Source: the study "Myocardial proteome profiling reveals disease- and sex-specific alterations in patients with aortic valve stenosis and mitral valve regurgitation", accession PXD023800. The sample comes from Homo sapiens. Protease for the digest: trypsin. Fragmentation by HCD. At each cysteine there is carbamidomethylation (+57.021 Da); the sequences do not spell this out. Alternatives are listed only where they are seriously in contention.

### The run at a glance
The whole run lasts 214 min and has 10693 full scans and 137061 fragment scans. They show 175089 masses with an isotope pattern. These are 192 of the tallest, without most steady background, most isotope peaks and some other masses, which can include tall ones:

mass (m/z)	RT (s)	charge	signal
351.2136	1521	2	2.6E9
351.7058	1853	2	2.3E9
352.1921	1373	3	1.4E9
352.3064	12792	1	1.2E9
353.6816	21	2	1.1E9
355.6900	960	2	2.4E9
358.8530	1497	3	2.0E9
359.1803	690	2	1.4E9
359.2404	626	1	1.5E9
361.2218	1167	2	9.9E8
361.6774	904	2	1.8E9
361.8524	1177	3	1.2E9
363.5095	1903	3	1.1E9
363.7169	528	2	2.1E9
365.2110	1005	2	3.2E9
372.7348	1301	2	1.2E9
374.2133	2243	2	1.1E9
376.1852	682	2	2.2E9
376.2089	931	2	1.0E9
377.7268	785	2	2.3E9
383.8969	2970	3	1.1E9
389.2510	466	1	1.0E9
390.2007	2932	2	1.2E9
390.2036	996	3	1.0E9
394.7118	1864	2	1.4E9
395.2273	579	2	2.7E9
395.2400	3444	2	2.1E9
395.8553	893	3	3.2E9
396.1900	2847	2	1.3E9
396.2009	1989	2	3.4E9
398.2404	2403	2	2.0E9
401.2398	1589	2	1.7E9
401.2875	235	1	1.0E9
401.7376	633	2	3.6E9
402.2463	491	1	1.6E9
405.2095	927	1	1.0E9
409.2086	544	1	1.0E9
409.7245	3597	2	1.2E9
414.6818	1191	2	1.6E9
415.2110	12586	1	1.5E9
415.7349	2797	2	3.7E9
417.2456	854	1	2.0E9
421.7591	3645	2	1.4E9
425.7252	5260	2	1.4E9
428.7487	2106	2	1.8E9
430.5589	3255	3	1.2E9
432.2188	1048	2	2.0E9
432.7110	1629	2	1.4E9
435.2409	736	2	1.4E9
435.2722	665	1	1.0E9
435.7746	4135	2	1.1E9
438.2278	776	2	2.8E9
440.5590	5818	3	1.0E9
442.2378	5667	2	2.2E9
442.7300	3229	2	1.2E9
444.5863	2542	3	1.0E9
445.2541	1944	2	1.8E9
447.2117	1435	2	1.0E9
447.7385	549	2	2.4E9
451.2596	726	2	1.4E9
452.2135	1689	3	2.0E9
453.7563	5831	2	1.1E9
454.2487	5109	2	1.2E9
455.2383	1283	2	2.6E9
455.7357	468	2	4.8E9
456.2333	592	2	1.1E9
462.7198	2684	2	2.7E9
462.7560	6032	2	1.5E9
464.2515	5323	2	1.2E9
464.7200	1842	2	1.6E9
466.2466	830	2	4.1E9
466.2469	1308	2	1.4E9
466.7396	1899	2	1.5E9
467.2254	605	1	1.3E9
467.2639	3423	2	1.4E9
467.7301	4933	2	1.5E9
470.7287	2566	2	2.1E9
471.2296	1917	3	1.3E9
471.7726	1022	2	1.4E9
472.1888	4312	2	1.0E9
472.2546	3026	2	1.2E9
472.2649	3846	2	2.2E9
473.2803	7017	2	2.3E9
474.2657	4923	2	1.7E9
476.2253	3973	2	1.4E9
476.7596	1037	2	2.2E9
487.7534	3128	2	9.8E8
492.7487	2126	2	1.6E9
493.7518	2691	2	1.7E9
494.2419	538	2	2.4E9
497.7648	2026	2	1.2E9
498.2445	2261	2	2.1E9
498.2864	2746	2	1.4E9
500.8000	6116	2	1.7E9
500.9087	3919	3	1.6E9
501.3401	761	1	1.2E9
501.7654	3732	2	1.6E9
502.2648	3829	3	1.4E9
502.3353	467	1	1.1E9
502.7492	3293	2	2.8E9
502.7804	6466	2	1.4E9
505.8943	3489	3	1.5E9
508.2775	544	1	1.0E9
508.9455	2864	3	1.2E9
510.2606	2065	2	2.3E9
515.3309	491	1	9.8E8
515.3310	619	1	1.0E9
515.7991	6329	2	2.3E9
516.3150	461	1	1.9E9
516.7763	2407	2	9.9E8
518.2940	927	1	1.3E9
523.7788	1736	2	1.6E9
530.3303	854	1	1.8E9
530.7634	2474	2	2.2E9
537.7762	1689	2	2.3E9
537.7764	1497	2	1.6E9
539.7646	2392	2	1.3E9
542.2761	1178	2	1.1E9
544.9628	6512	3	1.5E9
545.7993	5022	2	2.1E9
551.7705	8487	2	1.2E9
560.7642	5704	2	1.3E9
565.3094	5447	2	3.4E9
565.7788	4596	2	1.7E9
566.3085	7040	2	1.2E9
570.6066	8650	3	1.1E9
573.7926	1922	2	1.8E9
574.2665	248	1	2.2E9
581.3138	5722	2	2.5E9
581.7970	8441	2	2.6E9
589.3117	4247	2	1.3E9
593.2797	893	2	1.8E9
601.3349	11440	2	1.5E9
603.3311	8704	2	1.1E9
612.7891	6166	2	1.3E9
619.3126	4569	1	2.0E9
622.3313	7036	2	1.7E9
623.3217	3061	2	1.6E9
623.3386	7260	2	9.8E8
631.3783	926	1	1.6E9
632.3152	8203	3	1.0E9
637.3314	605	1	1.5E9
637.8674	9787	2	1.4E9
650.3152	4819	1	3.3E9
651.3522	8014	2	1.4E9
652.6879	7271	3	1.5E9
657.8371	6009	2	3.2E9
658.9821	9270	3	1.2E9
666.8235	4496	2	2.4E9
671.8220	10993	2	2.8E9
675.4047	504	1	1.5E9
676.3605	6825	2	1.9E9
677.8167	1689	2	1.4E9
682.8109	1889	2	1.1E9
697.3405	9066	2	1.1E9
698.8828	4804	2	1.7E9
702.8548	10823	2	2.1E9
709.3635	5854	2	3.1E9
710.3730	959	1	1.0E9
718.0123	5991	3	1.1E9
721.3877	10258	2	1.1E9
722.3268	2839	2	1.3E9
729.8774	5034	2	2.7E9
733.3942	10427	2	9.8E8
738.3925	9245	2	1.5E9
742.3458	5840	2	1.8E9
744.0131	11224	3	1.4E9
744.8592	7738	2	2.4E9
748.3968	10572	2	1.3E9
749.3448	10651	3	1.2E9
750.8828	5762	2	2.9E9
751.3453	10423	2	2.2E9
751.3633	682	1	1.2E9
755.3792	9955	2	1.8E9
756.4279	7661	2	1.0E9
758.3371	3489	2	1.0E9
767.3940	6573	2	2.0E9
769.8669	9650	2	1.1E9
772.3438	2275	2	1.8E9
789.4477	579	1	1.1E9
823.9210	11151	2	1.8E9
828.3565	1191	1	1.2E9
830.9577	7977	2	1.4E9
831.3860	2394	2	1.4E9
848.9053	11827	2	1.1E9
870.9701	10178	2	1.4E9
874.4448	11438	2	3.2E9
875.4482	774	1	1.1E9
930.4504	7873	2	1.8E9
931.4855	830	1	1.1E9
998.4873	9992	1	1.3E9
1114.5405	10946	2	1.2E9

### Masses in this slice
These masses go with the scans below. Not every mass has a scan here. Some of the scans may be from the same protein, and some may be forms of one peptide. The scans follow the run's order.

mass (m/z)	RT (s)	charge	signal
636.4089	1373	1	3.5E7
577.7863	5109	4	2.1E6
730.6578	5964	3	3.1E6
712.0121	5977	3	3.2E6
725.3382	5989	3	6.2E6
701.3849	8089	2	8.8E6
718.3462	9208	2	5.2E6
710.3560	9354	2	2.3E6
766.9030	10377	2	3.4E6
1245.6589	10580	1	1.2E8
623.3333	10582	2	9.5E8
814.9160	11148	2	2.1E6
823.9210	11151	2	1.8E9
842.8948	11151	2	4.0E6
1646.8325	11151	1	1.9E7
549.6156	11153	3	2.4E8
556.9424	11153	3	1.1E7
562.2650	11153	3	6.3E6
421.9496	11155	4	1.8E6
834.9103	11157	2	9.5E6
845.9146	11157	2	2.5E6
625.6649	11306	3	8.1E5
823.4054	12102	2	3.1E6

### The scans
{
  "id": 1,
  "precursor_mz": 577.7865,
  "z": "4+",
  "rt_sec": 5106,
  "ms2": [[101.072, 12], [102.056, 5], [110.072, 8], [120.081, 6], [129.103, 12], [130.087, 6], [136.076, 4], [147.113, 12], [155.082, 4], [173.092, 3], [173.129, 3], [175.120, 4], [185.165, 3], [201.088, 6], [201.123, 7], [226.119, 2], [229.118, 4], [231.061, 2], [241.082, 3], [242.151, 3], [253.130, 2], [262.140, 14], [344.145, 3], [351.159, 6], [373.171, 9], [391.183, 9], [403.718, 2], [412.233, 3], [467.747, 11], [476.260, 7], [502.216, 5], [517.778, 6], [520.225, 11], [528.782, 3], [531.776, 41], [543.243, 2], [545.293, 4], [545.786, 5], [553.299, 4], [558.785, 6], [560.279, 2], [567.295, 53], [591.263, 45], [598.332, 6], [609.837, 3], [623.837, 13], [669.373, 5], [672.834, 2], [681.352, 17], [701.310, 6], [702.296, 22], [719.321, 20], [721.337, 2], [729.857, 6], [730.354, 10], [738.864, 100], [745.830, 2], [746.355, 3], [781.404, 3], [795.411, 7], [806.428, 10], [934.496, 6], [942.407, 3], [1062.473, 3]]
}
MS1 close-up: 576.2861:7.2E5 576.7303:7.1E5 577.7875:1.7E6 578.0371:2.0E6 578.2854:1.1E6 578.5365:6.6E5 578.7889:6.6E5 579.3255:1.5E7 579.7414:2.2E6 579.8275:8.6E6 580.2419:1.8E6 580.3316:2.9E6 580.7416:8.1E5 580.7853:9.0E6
Interpretation: [Formyl]-KALQEAHQQALDDLQAEEDK - 0.70; or anything else - 0.30
Source protein: Myosin-7 (MYH7, P12883) (or a close relative), if the peptide is right
Assignments:
101.07: immonium Q
102.06: immonium E
110.07: immonium H
129.10: a1
130.09: y1-NH3
147.11: y1
173.09: internal-EA-CO
201.09: internal-EA
201.12: internal-LD-CO
229.12: internal-LD
231.06: internal-DD
242.15: internal-LQ
262.14: y2
351.16: y6-H2O(2+)
373.17: y3-H2O
391.18: y3
403.72: b7(2+)
467.75: b8(2+)
502.22: y4-H2O
520.23: y4
531.78: b9(2+)
558.79: b10-NH3(2+)
567.30: b10(2+)
591.26: y5
598.33: b5
623.84: b11(2+)
669.37: b6
672.83: b12-NH3(2+)
681.35: b12(2+)
701.31: y6-H2O
702.30: y6-NH3
719.32: y6
721.34: b19(3+)
729.86: b13-H2O(2+)
730.35: b13-NH3(2+)
738.86: b13(2+)
795.41: b14(2+)
806.43: b7
934.50: b8
1062.47: y9

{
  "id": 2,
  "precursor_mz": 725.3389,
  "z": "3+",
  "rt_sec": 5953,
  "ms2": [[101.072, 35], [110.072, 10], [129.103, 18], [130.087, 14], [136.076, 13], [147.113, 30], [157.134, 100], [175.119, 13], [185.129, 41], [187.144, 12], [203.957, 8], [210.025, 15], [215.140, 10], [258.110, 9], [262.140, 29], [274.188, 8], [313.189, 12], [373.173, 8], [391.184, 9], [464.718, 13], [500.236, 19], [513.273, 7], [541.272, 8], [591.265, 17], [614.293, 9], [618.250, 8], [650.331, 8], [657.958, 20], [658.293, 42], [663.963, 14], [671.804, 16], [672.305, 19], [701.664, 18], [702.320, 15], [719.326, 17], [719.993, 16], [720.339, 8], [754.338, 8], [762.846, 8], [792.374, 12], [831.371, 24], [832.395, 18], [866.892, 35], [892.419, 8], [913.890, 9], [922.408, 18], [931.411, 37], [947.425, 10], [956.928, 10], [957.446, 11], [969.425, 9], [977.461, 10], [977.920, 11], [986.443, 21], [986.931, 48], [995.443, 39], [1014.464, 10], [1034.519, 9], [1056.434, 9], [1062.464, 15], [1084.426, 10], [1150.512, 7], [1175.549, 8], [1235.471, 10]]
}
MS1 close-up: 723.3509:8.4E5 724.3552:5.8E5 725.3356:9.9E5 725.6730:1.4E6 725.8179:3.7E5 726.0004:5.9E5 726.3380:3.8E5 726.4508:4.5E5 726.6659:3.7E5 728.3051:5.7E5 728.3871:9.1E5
Interpretation: no reliable match

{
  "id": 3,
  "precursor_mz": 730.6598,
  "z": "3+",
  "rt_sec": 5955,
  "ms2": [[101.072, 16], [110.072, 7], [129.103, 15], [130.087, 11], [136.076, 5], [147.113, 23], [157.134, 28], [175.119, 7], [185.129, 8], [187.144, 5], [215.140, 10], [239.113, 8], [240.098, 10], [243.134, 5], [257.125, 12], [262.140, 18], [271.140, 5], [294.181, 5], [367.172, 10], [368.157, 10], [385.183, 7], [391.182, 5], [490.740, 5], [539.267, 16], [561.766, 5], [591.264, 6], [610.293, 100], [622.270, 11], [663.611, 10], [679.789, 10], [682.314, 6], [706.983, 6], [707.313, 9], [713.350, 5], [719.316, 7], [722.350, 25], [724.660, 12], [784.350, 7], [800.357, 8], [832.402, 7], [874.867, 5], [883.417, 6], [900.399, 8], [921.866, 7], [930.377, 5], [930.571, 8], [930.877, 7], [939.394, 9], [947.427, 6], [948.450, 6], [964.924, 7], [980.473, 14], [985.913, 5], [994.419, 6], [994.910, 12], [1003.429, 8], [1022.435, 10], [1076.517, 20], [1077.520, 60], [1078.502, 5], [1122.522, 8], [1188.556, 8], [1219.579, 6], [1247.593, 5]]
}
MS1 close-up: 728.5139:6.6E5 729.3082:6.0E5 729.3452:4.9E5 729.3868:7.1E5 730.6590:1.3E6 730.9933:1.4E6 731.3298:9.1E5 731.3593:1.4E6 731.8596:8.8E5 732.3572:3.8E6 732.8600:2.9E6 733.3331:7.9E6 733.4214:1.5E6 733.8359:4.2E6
Interpretation: ALQEAHQQALDDLQAEEDK with a calcium ion in place of two protons (+37.947 Da); the site is not settled - 0.90
Source protein: Myosin-7 (MYH7, P12883) (or a close relative)
Assignments:
101.07: immonium Q
110.07: immonium H
129.10: y1-H2O
130.09: y1-NH3
147.11: y1
157.13: a2
185.13: b2
262.14: y2
391.18: y3
591.26: y5
622.27: b11(2+)
679.79: b12(2+)
706.98: y18(3+)
707.31: y18(3+) isotope
719.32: y6
724.66: prec-H2O(3+)
800.36: b14(2+)
832.40: y7
874.87: y15(2+)
900.40: b16(2+)
930.38: y16-H2O(2+)
930.88: y16-NH3(2+)
939.39: y16(2+)
947.43: y8
964.92: b17(2+)
994.42: y17-H2O(2+)
994.91: y17-NH3(2+)
1003.43: y17(2+)
1022.44: b18(2+)

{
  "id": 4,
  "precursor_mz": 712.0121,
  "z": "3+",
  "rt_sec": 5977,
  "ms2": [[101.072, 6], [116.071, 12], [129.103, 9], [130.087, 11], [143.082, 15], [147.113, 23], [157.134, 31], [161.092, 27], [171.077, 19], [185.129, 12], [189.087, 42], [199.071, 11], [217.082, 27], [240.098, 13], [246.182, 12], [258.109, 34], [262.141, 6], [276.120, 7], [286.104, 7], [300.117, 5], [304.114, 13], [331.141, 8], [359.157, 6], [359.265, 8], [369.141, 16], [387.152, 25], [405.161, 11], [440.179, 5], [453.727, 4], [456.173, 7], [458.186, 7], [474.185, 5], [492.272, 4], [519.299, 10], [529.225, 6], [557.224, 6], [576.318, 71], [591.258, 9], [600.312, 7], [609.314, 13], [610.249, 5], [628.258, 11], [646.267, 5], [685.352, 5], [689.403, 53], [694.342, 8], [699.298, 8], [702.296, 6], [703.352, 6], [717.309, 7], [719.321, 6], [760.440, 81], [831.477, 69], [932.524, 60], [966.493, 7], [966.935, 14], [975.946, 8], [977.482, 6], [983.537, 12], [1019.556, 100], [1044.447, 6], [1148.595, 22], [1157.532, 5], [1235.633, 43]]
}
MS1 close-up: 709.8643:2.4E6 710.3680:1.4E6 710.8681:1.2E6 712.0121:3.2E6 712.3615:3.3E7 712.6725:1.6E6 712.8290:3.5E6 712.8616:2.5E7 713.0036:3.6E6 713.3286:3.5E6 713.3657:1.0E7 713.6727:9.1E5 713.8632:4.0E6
Interpretation: ALQEAHQQALD[Dehydrated]DLQAEEDK - 0.20; or ALQEAHQQALDD[Dehydrated]LQAEEDK - 0.20; or anything else - 0.60
Positional isomers that this scan does not fully resolve.
Source protein: Myosin-7 (MYH7, P12883) (or a close relative), if the peptide is right
Assignments, taking the likeliest candidate:
101.07: immonium Q
129.10: y1-H2O
130.09: y1-NH3
147.11: y1
157.13: a2
185.13: b2
262.14: y2
453.73: b8(2+)
591.26: y5
702.30: y6-NH3
719.32: y6
966.94: y17-NH3(2+)
977.48: b9
1044.45: y9
1157.53: y10

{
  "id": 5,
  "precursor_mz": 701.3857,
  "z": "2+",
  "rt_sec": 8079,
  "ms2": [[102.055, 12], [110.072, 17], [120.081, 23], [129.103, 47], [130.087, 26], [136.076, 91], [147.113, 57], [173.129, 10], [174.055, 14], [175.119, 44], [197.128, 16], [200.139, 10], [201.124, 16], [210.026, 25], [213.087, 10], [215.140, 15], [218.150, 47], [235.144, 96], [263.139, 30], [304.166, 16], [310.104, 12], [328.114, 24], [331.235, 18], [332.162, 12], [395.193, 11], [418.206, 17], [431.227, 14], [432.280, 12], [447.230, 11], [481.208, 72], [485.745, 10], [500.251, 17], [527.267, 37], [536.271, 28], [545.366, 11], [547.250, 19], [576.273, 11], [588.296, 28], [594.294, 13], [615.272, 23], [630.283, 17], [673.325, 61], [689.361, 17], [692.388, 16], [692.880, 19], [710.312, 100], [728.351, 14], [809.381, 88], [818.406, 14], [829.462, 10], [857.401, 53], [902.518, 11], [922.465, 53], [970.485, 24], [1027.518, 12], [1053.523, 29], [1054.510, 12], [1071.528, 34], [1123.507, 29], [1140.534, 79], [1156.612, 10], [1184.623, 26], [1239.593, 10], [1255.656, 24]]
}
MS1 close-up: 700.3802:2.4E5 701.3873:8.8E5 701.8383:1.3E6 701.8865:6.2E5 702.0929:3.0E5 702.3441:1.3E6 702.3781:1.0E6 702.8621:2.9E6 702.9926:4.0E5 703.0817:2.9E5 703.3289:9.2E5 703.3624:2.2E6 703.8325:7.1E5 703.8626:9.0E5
Interpretation: RDIDDLELTLAK - 0.99
Source protein: Myosin-7 (MYH7, P12883)
Assignments:
102.06: immonium E
129.10: y1-H2O
130.09: y1-NH3
147.11: y1
200.14: y2-H2O
201.12: y2-NH3
218.15: y2
331.24: y3
432.28: y4
485.75: b8(2+)
500.25: b4
527.27: b9-H2O(2+)
536.27: b9(2+)
545.37: y5
615.27: b5
692.39: prec-H2O(2+)
692.88: prec-NH3(2+)
728.35: b6
857.40: b7
902.52: y8
970.49: b8
1053.52: b9-H2O
1054.51: b9-NH3
1071.53: b9
1184.62: b10
1255.66: b11

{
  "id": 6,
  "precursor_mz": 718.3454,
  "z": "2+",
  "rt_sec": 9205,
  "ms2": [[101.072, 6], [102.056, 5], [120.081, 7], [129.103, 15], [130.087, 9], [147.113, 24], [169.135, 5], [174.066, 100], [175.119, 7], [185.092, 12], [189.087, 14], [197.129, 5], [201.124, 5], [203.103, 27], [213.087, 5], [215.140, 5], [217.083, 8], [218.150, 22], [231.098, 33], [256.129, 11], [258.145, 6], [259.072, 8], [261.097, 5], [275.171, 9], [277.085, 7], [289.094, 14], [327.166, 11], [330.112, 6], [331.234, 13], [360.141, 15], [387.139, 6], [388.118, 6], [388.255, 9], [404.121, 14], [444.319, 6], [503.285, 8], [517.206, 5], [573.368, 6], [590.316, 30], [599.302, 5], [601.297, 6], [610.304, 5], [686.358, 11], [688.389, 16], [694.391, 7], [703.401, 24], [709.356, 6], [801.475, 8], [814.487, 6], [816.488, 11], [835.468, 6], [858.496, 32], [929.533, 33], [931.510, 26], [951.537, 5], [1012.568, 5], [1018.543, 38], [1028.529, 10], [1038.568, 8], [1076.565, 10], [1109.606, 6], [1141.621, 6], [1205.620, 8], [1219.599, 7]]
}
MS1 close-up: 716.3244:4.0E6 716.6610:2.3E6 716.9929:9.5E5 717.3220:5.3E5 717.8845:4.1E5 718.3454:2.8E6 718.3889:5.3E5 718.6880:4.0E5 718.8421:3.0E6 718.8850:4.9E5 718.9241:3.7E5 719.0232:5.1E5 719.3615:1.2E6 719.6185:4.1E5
Interpretation: TEEM[Oxidation]AGLDEIIAK - 0.90
Source protein: Myosin-7 (MYH7, P12883) (or a close relative)
Assignments:
102.06: immonium E
129.10: y1-H2O
130.09: y1-NH3
147.11: y1
201.12: y2-NH3
203.10: a2
213.09: b2-H2O
218.15: y2
231.10: b2
331.23: y3
360.14: b3
444.32: y4
573.37: y5
686.36: prec-CH4SO(2+)
688.39: y6
709.36: prec-H2O(2+)
801.48: y7
858.50: y8
929.53: y9
1012.57: y10-CH4SO
1076.57: y10
1205.62: y11

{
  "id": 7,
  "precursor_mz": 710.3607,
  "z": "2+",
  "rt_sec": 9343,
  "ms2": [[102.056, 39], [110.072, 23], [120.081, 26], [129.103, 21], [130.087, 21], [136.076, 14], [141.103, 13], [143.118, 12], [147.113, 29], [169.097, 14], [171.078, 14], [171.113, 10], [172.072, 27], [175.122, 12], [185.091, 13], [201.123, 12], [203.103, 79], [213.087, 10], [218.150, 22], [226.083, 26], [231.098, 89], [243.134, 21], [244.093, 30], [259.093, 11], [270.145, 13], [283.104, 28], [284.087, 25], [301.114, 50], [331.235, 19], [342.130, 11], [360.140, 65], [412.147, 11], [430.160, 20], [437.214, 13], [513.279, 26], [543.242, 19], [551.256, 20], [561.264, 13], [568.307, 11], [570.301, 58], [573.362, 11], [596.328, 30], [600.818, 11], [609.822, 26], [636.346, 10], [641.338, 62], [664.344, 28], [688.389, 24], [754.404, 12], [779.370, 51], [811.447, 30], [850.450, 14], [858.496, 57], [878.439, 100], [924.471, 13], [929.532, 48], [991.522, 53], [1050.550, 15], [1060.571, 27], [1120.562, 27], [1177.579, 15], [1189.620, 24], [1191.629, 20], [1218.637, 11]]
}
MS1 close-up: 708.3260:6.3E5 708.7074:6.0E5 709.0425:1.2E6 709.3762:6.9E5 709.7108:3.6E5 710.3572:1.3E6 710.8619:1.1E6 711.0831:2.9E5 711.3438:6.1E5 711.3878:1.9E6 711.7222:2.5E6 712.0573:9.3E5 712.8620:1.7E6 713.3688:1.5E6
Against scan 6, this peptide measures about 15.97 Da lighter. Recurring here: that scan's b3, y1, y2, y3, y5, y6, y8 and y9.
Interpretation: TEEMAGLDEIIAK - 0.90
Source protein: Myosin-7 (MYH7, P12883) (or a close relative)
Assignments:
102.06: immonium E
129.10: y1-H2O
130.09: y1-NH3
147.11: y1
201.12: y2-NH3
203.10: a2
213.09: b2-H2O
218.15: y2
231.10: b2
331.24: y3
342.13: b3-H2O
360.14: b3
573.36: y5
688.39: y6
858.50: y8
929.53: y9
1060.57: y10
1189.62: y11

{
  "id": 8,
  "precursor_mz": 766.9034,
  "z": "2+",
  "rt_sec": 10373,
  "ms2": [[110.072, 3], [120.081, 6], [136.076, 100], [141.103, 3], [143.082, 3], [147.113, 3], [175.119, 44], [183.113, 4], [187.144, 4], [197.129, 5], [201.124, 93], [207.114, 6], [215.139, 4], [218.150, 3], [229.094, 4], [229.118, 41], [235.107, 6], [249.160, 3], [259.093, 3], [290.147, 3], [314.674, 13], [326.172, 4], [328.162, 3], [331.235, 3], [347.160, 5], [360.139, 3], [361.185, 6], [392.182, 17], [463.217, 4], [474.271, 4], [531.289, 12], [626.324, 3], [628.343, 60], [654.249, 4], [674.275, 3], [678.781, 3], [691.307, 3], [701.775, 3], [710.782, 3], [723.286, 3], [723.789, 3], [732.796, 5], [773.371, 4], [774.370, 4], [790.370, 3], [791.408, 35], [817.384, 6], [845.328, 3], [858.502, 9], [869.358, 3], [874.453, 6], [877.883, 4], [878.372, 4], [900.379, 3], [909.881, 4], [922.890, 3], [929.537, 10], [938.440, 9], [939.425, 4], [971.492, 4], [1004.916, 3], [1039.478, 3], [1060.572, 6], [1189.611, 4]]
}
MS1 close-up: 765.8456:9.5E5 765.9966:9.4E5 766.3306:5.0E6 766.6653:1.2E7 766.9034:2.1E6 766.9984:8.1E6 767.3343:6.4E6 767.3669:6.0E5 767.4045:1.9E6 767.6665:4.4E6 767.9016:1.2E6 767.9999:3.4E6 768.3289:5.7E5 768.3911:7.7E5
Relative to scan 7, this peptide measures about 113.09 Da heavier. Shared peaks include that scan's y1, y2, y3, y8, y9, y10 and y11.
Interpretation: LTEEMAGLDEIIAK - 0.90
Source protein: Myosin-7 (MYH7, P12883) (or a close relative)
Assignments:
147.11: y1
187.14: a2
197.13: b2-H2O
201.12: y2-NH3
215.14: b2
218.15: y2
326.17: b3-H2O
331.24: y3
360.14: internal-TEE
858.50: y8
929.54: y9
1060.57: y10
1189.61: y11

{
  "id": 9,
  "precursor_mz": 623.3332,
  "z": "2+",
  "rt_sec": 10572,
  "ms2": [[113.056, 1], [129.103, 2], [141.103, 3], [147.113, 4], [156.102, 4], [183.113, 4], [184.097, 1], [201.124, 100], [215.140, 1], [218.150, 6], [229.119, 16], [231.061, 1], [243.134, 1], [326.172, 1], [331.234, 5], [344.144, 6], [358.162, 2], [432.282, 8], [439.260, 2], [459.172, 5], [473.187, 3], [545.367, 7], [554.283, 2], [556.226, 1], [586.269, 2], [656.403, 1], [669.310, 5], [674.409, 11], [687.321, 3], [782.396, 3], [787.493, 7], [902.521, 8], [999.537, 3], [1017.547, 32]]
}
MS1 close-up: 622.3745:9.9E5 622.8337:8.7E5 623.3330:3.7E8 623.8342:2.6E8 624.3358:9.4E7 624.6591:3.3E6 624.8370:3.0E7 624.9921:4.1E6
Against scan 5, this peptide measures about 156.11 Da lighter. Recurring here: that scan's y1, y2, y3, y4, y5 and y8. Shifted by that mass: scan 5's b4 to 344.14 (b3 here), b5 to 459.17 (b4 here).
Interpretation: DIDDLELTLAK - 0.99
Source protein: Myosin-7 (MYH7, P12883) (or a close relative)
Assignments:
129.10: y1-H2O
147.11: y1
201.12: a2
215.14: internal-LT
218.15: y2
229.12: b2
231.06: internal-DD
243.13: internal-LE
331.23: y3
344.14: b3
358.16: internal-DLE
432.28: y4
459.17: b4
473.19: internal-DDLE
545.37: y5
656.40: y6-H2O
674.41: y6
787.49: y7
902.52: y8
999.54: y9-H2O
1017.55: y9

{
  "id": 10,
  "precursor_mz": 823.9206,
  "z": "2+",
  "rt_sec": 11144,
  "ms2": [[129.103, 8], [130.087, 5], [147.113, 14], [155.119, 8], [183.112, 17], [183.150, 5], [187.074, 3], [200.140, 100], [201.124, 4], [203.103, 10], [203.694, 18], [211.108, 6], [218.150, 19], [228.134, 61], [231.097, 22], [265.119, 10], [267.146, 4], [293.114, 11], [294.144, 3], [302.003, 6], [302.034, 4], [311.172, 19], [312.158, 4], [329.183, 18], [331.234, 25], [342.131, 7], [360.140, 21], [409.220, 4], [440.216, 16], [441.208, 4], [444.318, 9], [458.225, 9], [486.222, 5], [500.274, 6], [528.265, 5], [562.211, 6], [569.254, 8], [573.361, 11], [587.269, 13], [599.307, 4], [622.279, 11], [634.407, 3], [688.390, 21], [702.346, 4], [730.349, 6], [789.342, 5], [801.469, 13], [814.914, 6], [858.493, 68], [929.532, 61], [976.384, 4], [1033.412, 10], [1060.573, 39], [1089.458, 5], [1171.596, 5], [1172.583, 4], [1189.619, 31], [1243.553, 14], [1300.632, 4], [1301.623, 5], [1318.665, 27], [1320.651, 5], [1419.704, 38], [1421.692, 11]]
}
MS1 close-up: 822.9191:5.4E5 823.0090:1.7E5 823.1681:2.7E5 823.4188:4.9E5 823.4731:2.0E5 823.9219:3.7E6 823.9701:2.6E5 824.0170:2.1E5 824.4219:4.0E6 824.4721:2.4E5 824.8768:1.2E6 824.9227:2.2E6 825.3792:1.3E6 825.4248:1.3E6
Relative to scan 8, this peptide measures about 114.03 Da heavier. Shared peaks include that scan's y1, y2, y3, y8, y9, y10 and y11. Moved by the same mass: scan 8's b2 to 329.18 (b3 here).
Interpretation: NLTEEMAGLDEIIAK - 0.99
Source protein: Myosin-7 (MYH7, P12883) (or a close relative)
Assignments:
129.10: y1-H2O
130.09: y1-NH3
147.11: y1
200.14: a2
201.12: y2-NH3
203.10: internal-TE-CO
211.11: b2-NH3
218.15: y2
228.13: b2
231.10: internal-TE
311.17: b3-H2O
312.16: b3-NH3
329.18: b3
331.23: y3
342.13: internal-TEE-H2O
360.14: internal-TEE
440.22: b4-H2O
444.32: y4
458.23: b4
569.25: b5-H2O
573.36: y5
587.27: b5
688.39: y6
789.34: b7
801.47: y7
814.91: prec-H2O(2+)
858.49: y8
929.53: y9
1060.57: y10
1171.60: y11-H2O
1172.58: y11-NH3
1189.62: y11
1301.62: y12-NH3
1318.67: y12
1419.70: y13

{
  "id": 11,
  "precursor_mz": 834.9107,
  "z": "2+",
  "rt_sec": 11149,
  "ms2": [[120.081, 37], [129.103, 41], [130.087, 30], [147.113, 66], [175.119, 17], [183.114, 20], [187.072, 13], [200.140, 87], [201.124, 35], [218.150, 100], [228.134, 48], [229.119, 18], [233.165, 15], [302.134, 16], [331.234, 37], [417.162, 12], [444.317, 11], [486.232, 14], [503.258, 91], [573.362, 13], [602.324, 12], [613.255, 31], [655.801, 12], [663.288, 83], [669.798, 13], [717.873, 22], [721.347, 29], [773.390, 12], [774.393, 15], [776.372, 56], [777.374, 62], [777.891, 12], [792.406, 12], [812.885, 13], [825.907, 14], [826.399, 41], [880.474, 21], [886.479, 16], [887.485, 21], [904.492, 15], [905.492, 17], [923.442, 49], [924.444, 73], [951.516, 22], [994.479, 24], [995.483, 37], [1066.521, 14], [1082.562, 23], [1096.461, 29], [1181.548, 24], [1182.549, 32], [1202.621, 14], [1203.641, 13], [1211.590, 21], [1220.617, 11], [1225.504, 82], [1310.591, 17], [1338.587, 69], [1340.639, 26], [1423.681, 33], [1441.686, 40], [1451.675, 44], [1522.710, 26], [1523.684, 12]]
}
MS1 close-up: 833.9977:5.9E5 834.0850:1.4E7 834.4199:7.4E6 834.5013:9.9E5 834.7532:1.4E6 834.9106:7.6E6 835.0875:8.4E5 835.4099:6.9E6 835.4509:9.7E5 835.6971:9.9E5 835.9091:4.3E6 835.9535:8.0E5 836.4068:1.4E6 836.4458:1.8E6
Relative to scan 10, this peptide measures about 21.98 Da heavier. The peaks in common include scan 10's b2, y1, y2, y3, y4 and y5. Moved by the same mass: that scan's y8 to 880.47, y9 to 951.52, y10 to 1082.56, y11 to 1211.59, y12 to 1340.64.
Interpretation: NLTEEMAGLDEIIAK plus a sodium ion in place of a proton (+21.982 Da), site not determined - 0.90
Source protein: Myosin-7 (MYH7, P12883) (or a close relative)
Assignments:
129.10: y1-H2O
130.09: y1-NH3
147.11: y1
200.14: a2
201.12: y2-NH3
218.15: y2
228.13: b2
331.23: y3
444.32: y4
573.36: y5
721.35: y13(2+)
777.89: y14(2+)
825.91: prec-H2O(2+)
826.40: prec-NH3(2+)
880.47: y8
951.52: y9
1082.56: y10
1096.46: b10
1211.59: y11
1225.50: b11
1310.59: a12
1338.59: b12
1340.64: y12
1423.68: y13-H2O
1441.69: y13
1451.68: b13
1522.71: b14

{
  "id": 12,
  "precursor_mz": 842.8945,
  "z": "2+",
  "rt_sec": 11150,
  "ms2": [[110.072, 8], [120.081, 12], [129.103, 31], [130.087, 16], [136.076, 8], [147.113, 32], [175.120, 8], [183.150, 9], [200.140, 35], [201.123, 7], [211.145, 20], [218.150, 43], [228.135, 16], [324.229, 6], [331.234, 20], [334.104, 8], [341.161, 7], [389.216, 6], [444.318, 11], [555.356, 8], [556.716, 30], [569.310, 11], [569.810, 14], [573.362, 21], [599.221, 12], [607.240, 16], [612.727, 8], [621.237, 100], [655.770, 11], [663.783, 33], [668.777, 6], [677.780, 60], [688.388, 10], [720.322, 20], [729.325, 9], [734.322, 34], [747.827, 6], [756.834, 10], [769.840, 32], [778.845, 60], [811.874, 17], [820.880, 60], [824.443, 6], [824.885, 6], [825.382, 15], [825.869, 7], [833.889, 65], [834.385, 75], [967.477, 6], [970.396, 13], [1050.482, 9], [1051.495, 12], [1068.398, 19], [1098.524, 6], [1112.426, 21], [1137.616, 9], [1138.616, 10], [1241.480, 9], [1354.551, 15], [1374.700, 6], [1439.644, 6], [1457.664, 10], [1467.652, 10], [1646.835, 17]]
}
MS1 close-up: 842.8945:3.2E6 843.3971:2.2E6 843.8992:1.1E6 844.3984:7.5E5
Relative to scan 10, this peptide measures about 37.95 Da heavier. The peaks in common include scan 10's b2, y1, y2, y3, y4 and y5. Moved by the same mass: scan 10's y9 to 967.48, y10 to 1098.52, y13 to 1457.66.
Interpretation: NLTEEMAGLDEIIAK and a calcium ion in place of two protons (+37.947 Da), position not fixed by the fragments - 0.90
Source protein: Myosin-7 (MYH7, P12883) (or a close relative)
Assignments:
129.10: y1-H2O
130.09: y1-NH3
147.11: y1
200.14: a2
201.12: y2-NH3
218.15: y2
228.14: b2
331.23: y3
444.32: y4
555.36: y5-H2O
573.36: y5
720.32: y13-H2O(2+)
729.33: y13(2+)
833.89: prec-H2O(2+)
834.39: prec-NH3(2+)
967.48: y9
1098.52: y10
1112.43: b10
1354.55: b12
1439.64: y13-H2O
1457.66: y13

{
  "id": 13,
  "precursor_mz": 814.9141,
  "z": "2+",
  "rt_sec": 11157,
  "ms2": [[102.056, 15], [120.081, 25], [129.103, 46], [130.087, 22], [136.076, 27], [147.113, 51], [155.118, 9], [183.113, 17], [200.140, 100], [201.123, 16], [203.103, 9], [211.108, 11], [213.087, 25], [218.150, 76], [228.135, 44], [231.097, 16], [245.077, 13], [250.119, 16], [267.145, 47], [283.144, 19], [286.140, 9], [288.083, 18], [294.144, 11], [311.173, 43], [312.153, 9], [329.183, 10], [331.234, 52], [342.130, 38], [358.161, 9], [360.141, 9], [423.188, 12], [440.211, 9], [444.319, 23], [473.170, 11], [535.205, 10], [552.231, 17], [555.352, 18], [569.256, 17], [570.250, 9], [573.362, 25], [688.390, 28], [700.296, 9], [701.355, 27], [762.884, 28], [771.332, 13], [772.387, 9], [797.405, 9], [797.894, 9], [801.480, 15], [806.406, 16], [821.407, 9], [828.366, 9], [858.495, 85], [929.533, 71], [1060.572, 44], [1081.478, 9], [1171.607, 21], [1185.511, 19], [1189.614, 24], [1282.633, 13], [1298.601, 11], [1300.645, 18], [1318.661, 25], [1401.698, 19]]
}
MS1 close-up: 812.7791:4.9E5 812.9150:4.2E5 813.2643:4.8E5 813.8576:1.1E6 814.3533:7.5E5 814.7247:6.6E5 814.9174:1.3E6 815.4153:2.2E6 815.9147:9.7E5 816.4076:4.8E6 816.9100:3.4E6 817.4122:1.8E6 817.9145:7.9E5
Compared with scan 10, this peptide measures about 18.01 Da lighter. Recurring here: scan 10's y4, y5, y6, y7, y8, y9, y10 and y11. Moved by the same mass: that scan's b4 to 440.21, b5 to 569.26, b7 to 771.33, y12 to 1300.65, y13 to 1401.70.
Interpretation: NLTE[Dehydrated]EMAGLDEIIAK - 0.75; or NLT[Dehydrated]EEMAGLDEIIAK - 0.15
Positional isomers that this scan does not fully resolve.
Source protein: Myosin-7 (MYH7, P12883) (or a close relative)
Assignments, taking the likeliest candidate:
102.06: immonium E
129.10: y1-H2O
130.09: y1-NH3
147.11: y1
200.14: a2
201.12: y2-NH3
211.11: b2-NH3
213.09: internal-TE[Dehydrated]
218.15: y2
228.14: b2
245.08: internal-DE
286.14: internal-GLD
311.17: b3-H2O
312.15: b3-NH3
329.18: b3
331.23: y3
342.13: internal-TE[Dehydrated]E
358.16: internal-LDE
423.19: b4-NH3
440.21: b4
444.32: y4
473.17: internal-TE[Dehydrated]EM
552.23: b5-NH3
555.35: y5-H2O
569.26: b5
573.36: y5
688.39: y6
700.30: b6
701.36: y13(2+)
771.33: b7
801.48: y7
806.41: prec-NH3(2+)
858.50: y8
929.53: y9
1060.57: y10
1171.61: y11-H2O
1185.51: b11
1189.61: y11
1282.63: y12-H2O
1298.60: b12
1300.65: y12
1401.70: y13

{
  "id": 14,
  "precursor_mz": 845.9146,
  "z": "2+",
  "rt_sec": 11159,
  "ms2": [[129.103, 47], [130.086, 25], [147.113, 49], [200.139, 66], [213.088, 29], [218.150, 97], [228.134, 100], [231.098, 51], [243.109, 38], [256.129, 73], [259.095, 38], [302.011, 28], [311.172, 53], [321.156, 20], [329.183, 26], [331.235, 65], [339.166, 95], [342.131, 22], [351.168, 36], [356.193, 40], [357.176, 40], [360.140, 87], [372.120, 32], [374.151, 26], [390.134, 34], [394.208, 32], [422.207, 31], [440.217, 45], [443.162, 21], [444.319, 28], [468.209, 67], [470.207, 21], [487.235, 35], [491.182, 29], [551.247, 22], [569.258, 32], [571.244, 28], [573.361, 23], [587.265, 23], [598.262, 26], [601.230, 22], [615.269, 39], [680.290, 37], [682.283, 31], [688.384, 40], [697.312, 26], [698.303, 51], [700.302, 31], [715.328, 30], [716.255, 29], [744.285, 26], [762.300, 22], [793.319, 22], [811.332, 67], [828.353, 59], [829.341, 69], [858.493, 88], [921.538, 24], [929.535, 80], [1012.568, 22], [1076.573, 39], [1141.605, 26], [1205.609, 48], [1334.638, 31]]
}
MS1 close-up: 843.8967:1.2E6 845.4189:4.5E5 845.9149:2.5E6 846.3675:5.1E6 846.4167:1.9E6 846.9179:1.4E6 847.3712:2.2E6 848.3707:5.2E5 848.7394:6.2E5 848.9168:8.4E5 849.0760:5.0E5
Against scan 10, the neutral mass is about 43.99 Da heavier. The peaks in common include that scan's y1, y2, y3, y4, y5, y6, y8 and y9.
Interpretation: [Formyl]-NLTEEM[Oxidation]AGLDEIIAK - 0.85; or anything else - 0.15
Source protein: Myosin-7 (MYH7, P12883) (or a close relative)
Assignments:
129.10: y1-H2O
130.09: y1-NH3
147.11: y1
200.14: y2-H2O
213.09: internal-TE-H2O
218.15: y2
228.13: a2
231.10: internal-TE
256.13: b2
259.10: internal-EE
329.18: a3
331.24: y3
339.17: b3-H2O
342.13: internal-TEE-H2O
357.18: b3
360.14: internal-TEE
444.32: y4
468.21: b4-H2O
573.36: y5
587.27: a5
615.27: b5
688.38: y6
698.30: b6-CH4SO
744.29: b6-H2O
762.30: b6
858.49: y8
929.54: y9
1012.57: y10-CH4SO
1076.57: y10
1141.61: y11-CH4SO
1205.61: y11
1334.64: y12

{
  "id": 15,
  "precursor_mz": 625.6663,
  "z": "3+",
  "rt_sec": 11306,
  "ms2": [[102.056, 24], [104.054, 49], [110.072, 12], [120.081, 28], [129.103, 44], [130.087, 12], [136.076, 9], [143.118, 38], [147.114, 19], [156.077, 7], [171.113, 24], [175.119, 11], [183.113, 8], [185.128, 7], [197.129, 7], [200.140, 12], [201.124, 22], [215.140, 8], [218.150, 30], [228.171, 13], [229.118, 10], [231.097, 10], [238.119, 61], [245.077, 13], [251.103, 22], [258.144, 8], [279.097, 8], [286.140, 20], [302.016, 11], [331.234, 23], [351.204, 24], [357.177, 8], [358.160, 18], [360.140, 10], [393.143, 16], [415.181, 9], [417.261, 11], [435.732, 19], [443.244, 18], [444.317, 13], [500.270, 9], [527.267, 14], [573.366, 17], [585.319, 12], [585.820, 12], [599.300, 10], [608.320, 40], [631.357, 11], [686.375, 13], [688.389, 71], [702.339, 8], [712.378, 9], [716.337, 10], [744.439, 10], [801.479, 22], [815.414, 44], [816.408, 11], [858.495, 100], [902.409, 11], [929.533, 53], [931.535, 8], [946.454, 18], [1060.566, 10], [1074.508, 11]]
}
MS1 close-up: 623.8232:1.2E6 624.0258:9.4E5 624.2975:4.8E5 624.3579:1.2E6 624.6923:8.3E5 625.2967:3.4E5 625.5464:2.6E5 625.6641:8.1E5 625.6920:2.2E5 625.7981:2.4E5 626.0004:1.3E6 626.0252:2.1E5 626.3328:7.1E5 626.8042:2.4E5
Compared with scan 10, this peptide measures about 228.15 Da heavier. The peaks in common include that scan's y3, y4, y5, y6, y7, y8, y9 and y10. Shifted by that mass: scan 10's b4 to 686.38 (b6 here), b5 to 815.41 (b7 here).
Interpretation: VKN[Deamidated]LTEEMAGLDEIIAK - 0.95
Source protein: Myosin-7 (MYH7, P12883) (or a close relative)
Assignments:
102.06: immonium E
104.05: immonium M
129.10: y1-H2O
130.09: y1-NH3
143.12: internal-GL-CO
147.11: y1
171.11: internal-GL
185.13: internal-IA
197.13: internal-LT-H2O
200.14: y2-H2O
201.12: y2-NH3
215.14: internal-LT
218.15: y2
228.17: b2
229.12: internal-N[Deamidated]L
231.10: internal-TE
245.08: internal-DE
286.14: internal-GLD
331.23: y3
357.18: internal-AGLD
358.16: internal-LDE
360.14: internal-TEE
415.18: internal-GLDE
444.32: y4
573.37: y5
686.38: b6
688.39: y6
716.34: b13(2+)
801.48: y7
815.41: b7
858.50: y8
929.53: y9
946.45: b8
1060.57: y10
1074.51: b10

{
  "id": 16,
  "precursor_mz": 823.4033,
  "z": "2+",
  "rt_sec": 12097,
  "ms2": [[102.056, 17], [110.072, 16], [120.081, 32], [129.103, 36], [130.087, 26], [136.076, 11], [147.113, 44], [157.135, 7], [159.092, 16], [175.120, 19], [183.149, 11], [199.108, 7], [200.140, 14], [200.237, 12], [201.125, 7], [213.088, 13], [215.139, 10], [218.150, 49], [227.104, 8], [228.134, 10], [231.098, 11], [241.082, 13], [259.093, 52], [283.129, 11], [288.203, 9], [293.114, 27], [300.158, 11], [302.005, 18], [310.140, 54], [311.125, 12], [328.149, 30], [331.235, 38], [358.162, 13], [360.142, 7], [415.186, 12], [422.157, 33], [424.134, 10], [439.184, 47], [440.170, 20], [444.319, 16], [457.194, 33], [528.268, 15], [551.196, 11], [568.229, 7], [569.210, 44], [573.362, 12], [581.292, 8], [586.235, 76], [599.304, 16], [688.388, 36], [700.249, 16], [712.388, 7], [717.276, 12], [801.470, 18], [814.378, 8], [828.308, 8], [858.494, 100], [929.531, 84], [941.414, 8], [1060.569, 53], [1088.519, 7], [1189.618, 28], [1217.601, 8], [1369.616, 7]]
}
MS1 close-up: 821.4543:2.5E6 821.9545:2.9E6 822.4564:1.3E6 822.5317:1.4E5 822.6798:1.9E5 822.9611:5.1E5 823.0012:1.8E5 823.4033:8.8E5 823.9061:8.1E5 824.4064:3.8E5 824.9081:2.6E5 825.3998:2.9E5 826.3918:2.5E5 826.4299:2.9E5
Interpretation: N[Ammonia-loss]LTEEM[Oxidation]AGLDEIIAK - 0.40; or anything else - 0.60
Source protein: Myosin-7 (MYH7, P12883) (or a close relative), if the peptide is right
Assignments:
102.06: immonium E
129.10: y1-H2O
130.09: y1-NH3
147.11: y1
200.14: y2-H2O
201.13: y2-NH3
218.15: y2
331.24: y3
358.16: internal-LDE
360.14: internal-TEE
415.19: internal-GLDE
444.32: y4
573.36: y5
688.39: y6
700.25: b6-NH3
717.28: b6
801.47: y7
828.31: b8-NH3
858.49: y8
929.53: y9

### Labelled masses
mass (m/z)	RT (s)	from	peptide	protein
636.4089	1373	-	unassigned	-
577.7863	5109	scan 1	[Formyl]-KALQEAHQQALDDLQAEEDK (uncertain)	MYH7 (or a close relative), if the peptide is right
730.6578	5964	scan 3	ALQEAHQQALDDLQAEEDK with a calcium ion in place of two protons (+37.947 Da); the site is not settled	MYH7 (or a close relative)
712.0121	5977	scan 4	ALQEAHQQALD[Dehydrated]DLQAEEDK (only a guess)	MYH7 (or a close relative), if the peptide is right
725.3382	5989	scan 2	unassigned	-
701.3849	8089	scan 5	RDIDDLELTLAK	MYH7
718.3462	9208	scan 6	TEEM[Oxidation]AGLDEIIAK	MYH7 (or a close relative)
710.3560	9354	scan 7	TEEMAGLDEIIAK	MYH7 (or a close relative)
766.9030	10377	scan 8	LTEEMAGLDEIIAK	MYH7 (or a close relative)
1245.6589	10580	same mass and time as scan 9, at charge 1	DIDDLELTLAK	MYH7 (or a close relative)
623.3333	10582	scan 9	DIDDLELTLAK	MYH7 (or a close relative)
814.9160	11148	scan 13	NLTE[Dehydrated]EMAGLDEIIAK (site uncertain)	MYH7 (or a close relative)
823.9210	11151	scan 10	NLTEEMAGLDEIIAK	MYH7 (or a close relative)
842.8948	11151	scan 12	NLTEEMAGLDEIIAK plus a calcium ion in place of two protons (+37.947 Da), site not determined	MYH7 (or a close relative)
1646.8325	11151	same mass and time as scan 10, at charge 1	NLTEEMAGLDEIIAK	MYH7 (or a close relative)
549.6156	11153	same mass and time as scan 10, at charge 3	NLTEEMAGLDEIIAK	MYH7 (or a close relative)
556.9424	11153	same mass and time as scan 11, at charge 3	NLTEEMAGLDEIIAK plus a sodium ion in place of a proton (+21.982 Da), site not determined	MYH7 (or a close relative)
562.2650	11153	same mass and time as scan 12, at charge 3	NLTEEMAGLDEIIAK and a calcium ion in place of two protons (+37.947 Da), position not fixed by the fragments	MYH7 (or a close relative)
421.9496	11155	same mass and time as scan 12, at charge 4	NLTEEMAGLDEIIAK and a calcium ion in place of two protons (+37.947 Da), position not fixed by the fragments	MYH7 (or a close relative)
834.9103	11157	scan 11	NLTEEMAGLDEIIAK and a sodium ion in place of a proton (+21.982 Da), position not fixed by the fragments	MYH7 (or a close relative)
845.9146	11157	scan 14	[Formyl]-NLTEEM[Oxidation]AGLDEIIAK	MYH7 (or a close relative)
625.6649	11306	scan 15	VKN[Deamidated]LTEEMAGLDEIIAK	MYH7 (or a close relative)
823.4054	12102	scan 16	N[Ammonia-loss]LTEEM[Oxidation]AGLDEIIAK (only a guess)	MYH7 (or a close relative), if the peptide is right

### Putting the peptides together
- Scans 3, 5, 6, 7, 8, 9, 10, 11, 12, 13, 14 and 15: 7 peptides of Myosin-7 (MYH7, P12883). These scans cover residues 952-963, 975-991 and 998-1016 of its 1935 residues. 6 of the peptides could also come from a close relative. Scans 1, 4 and 16 may belong here too.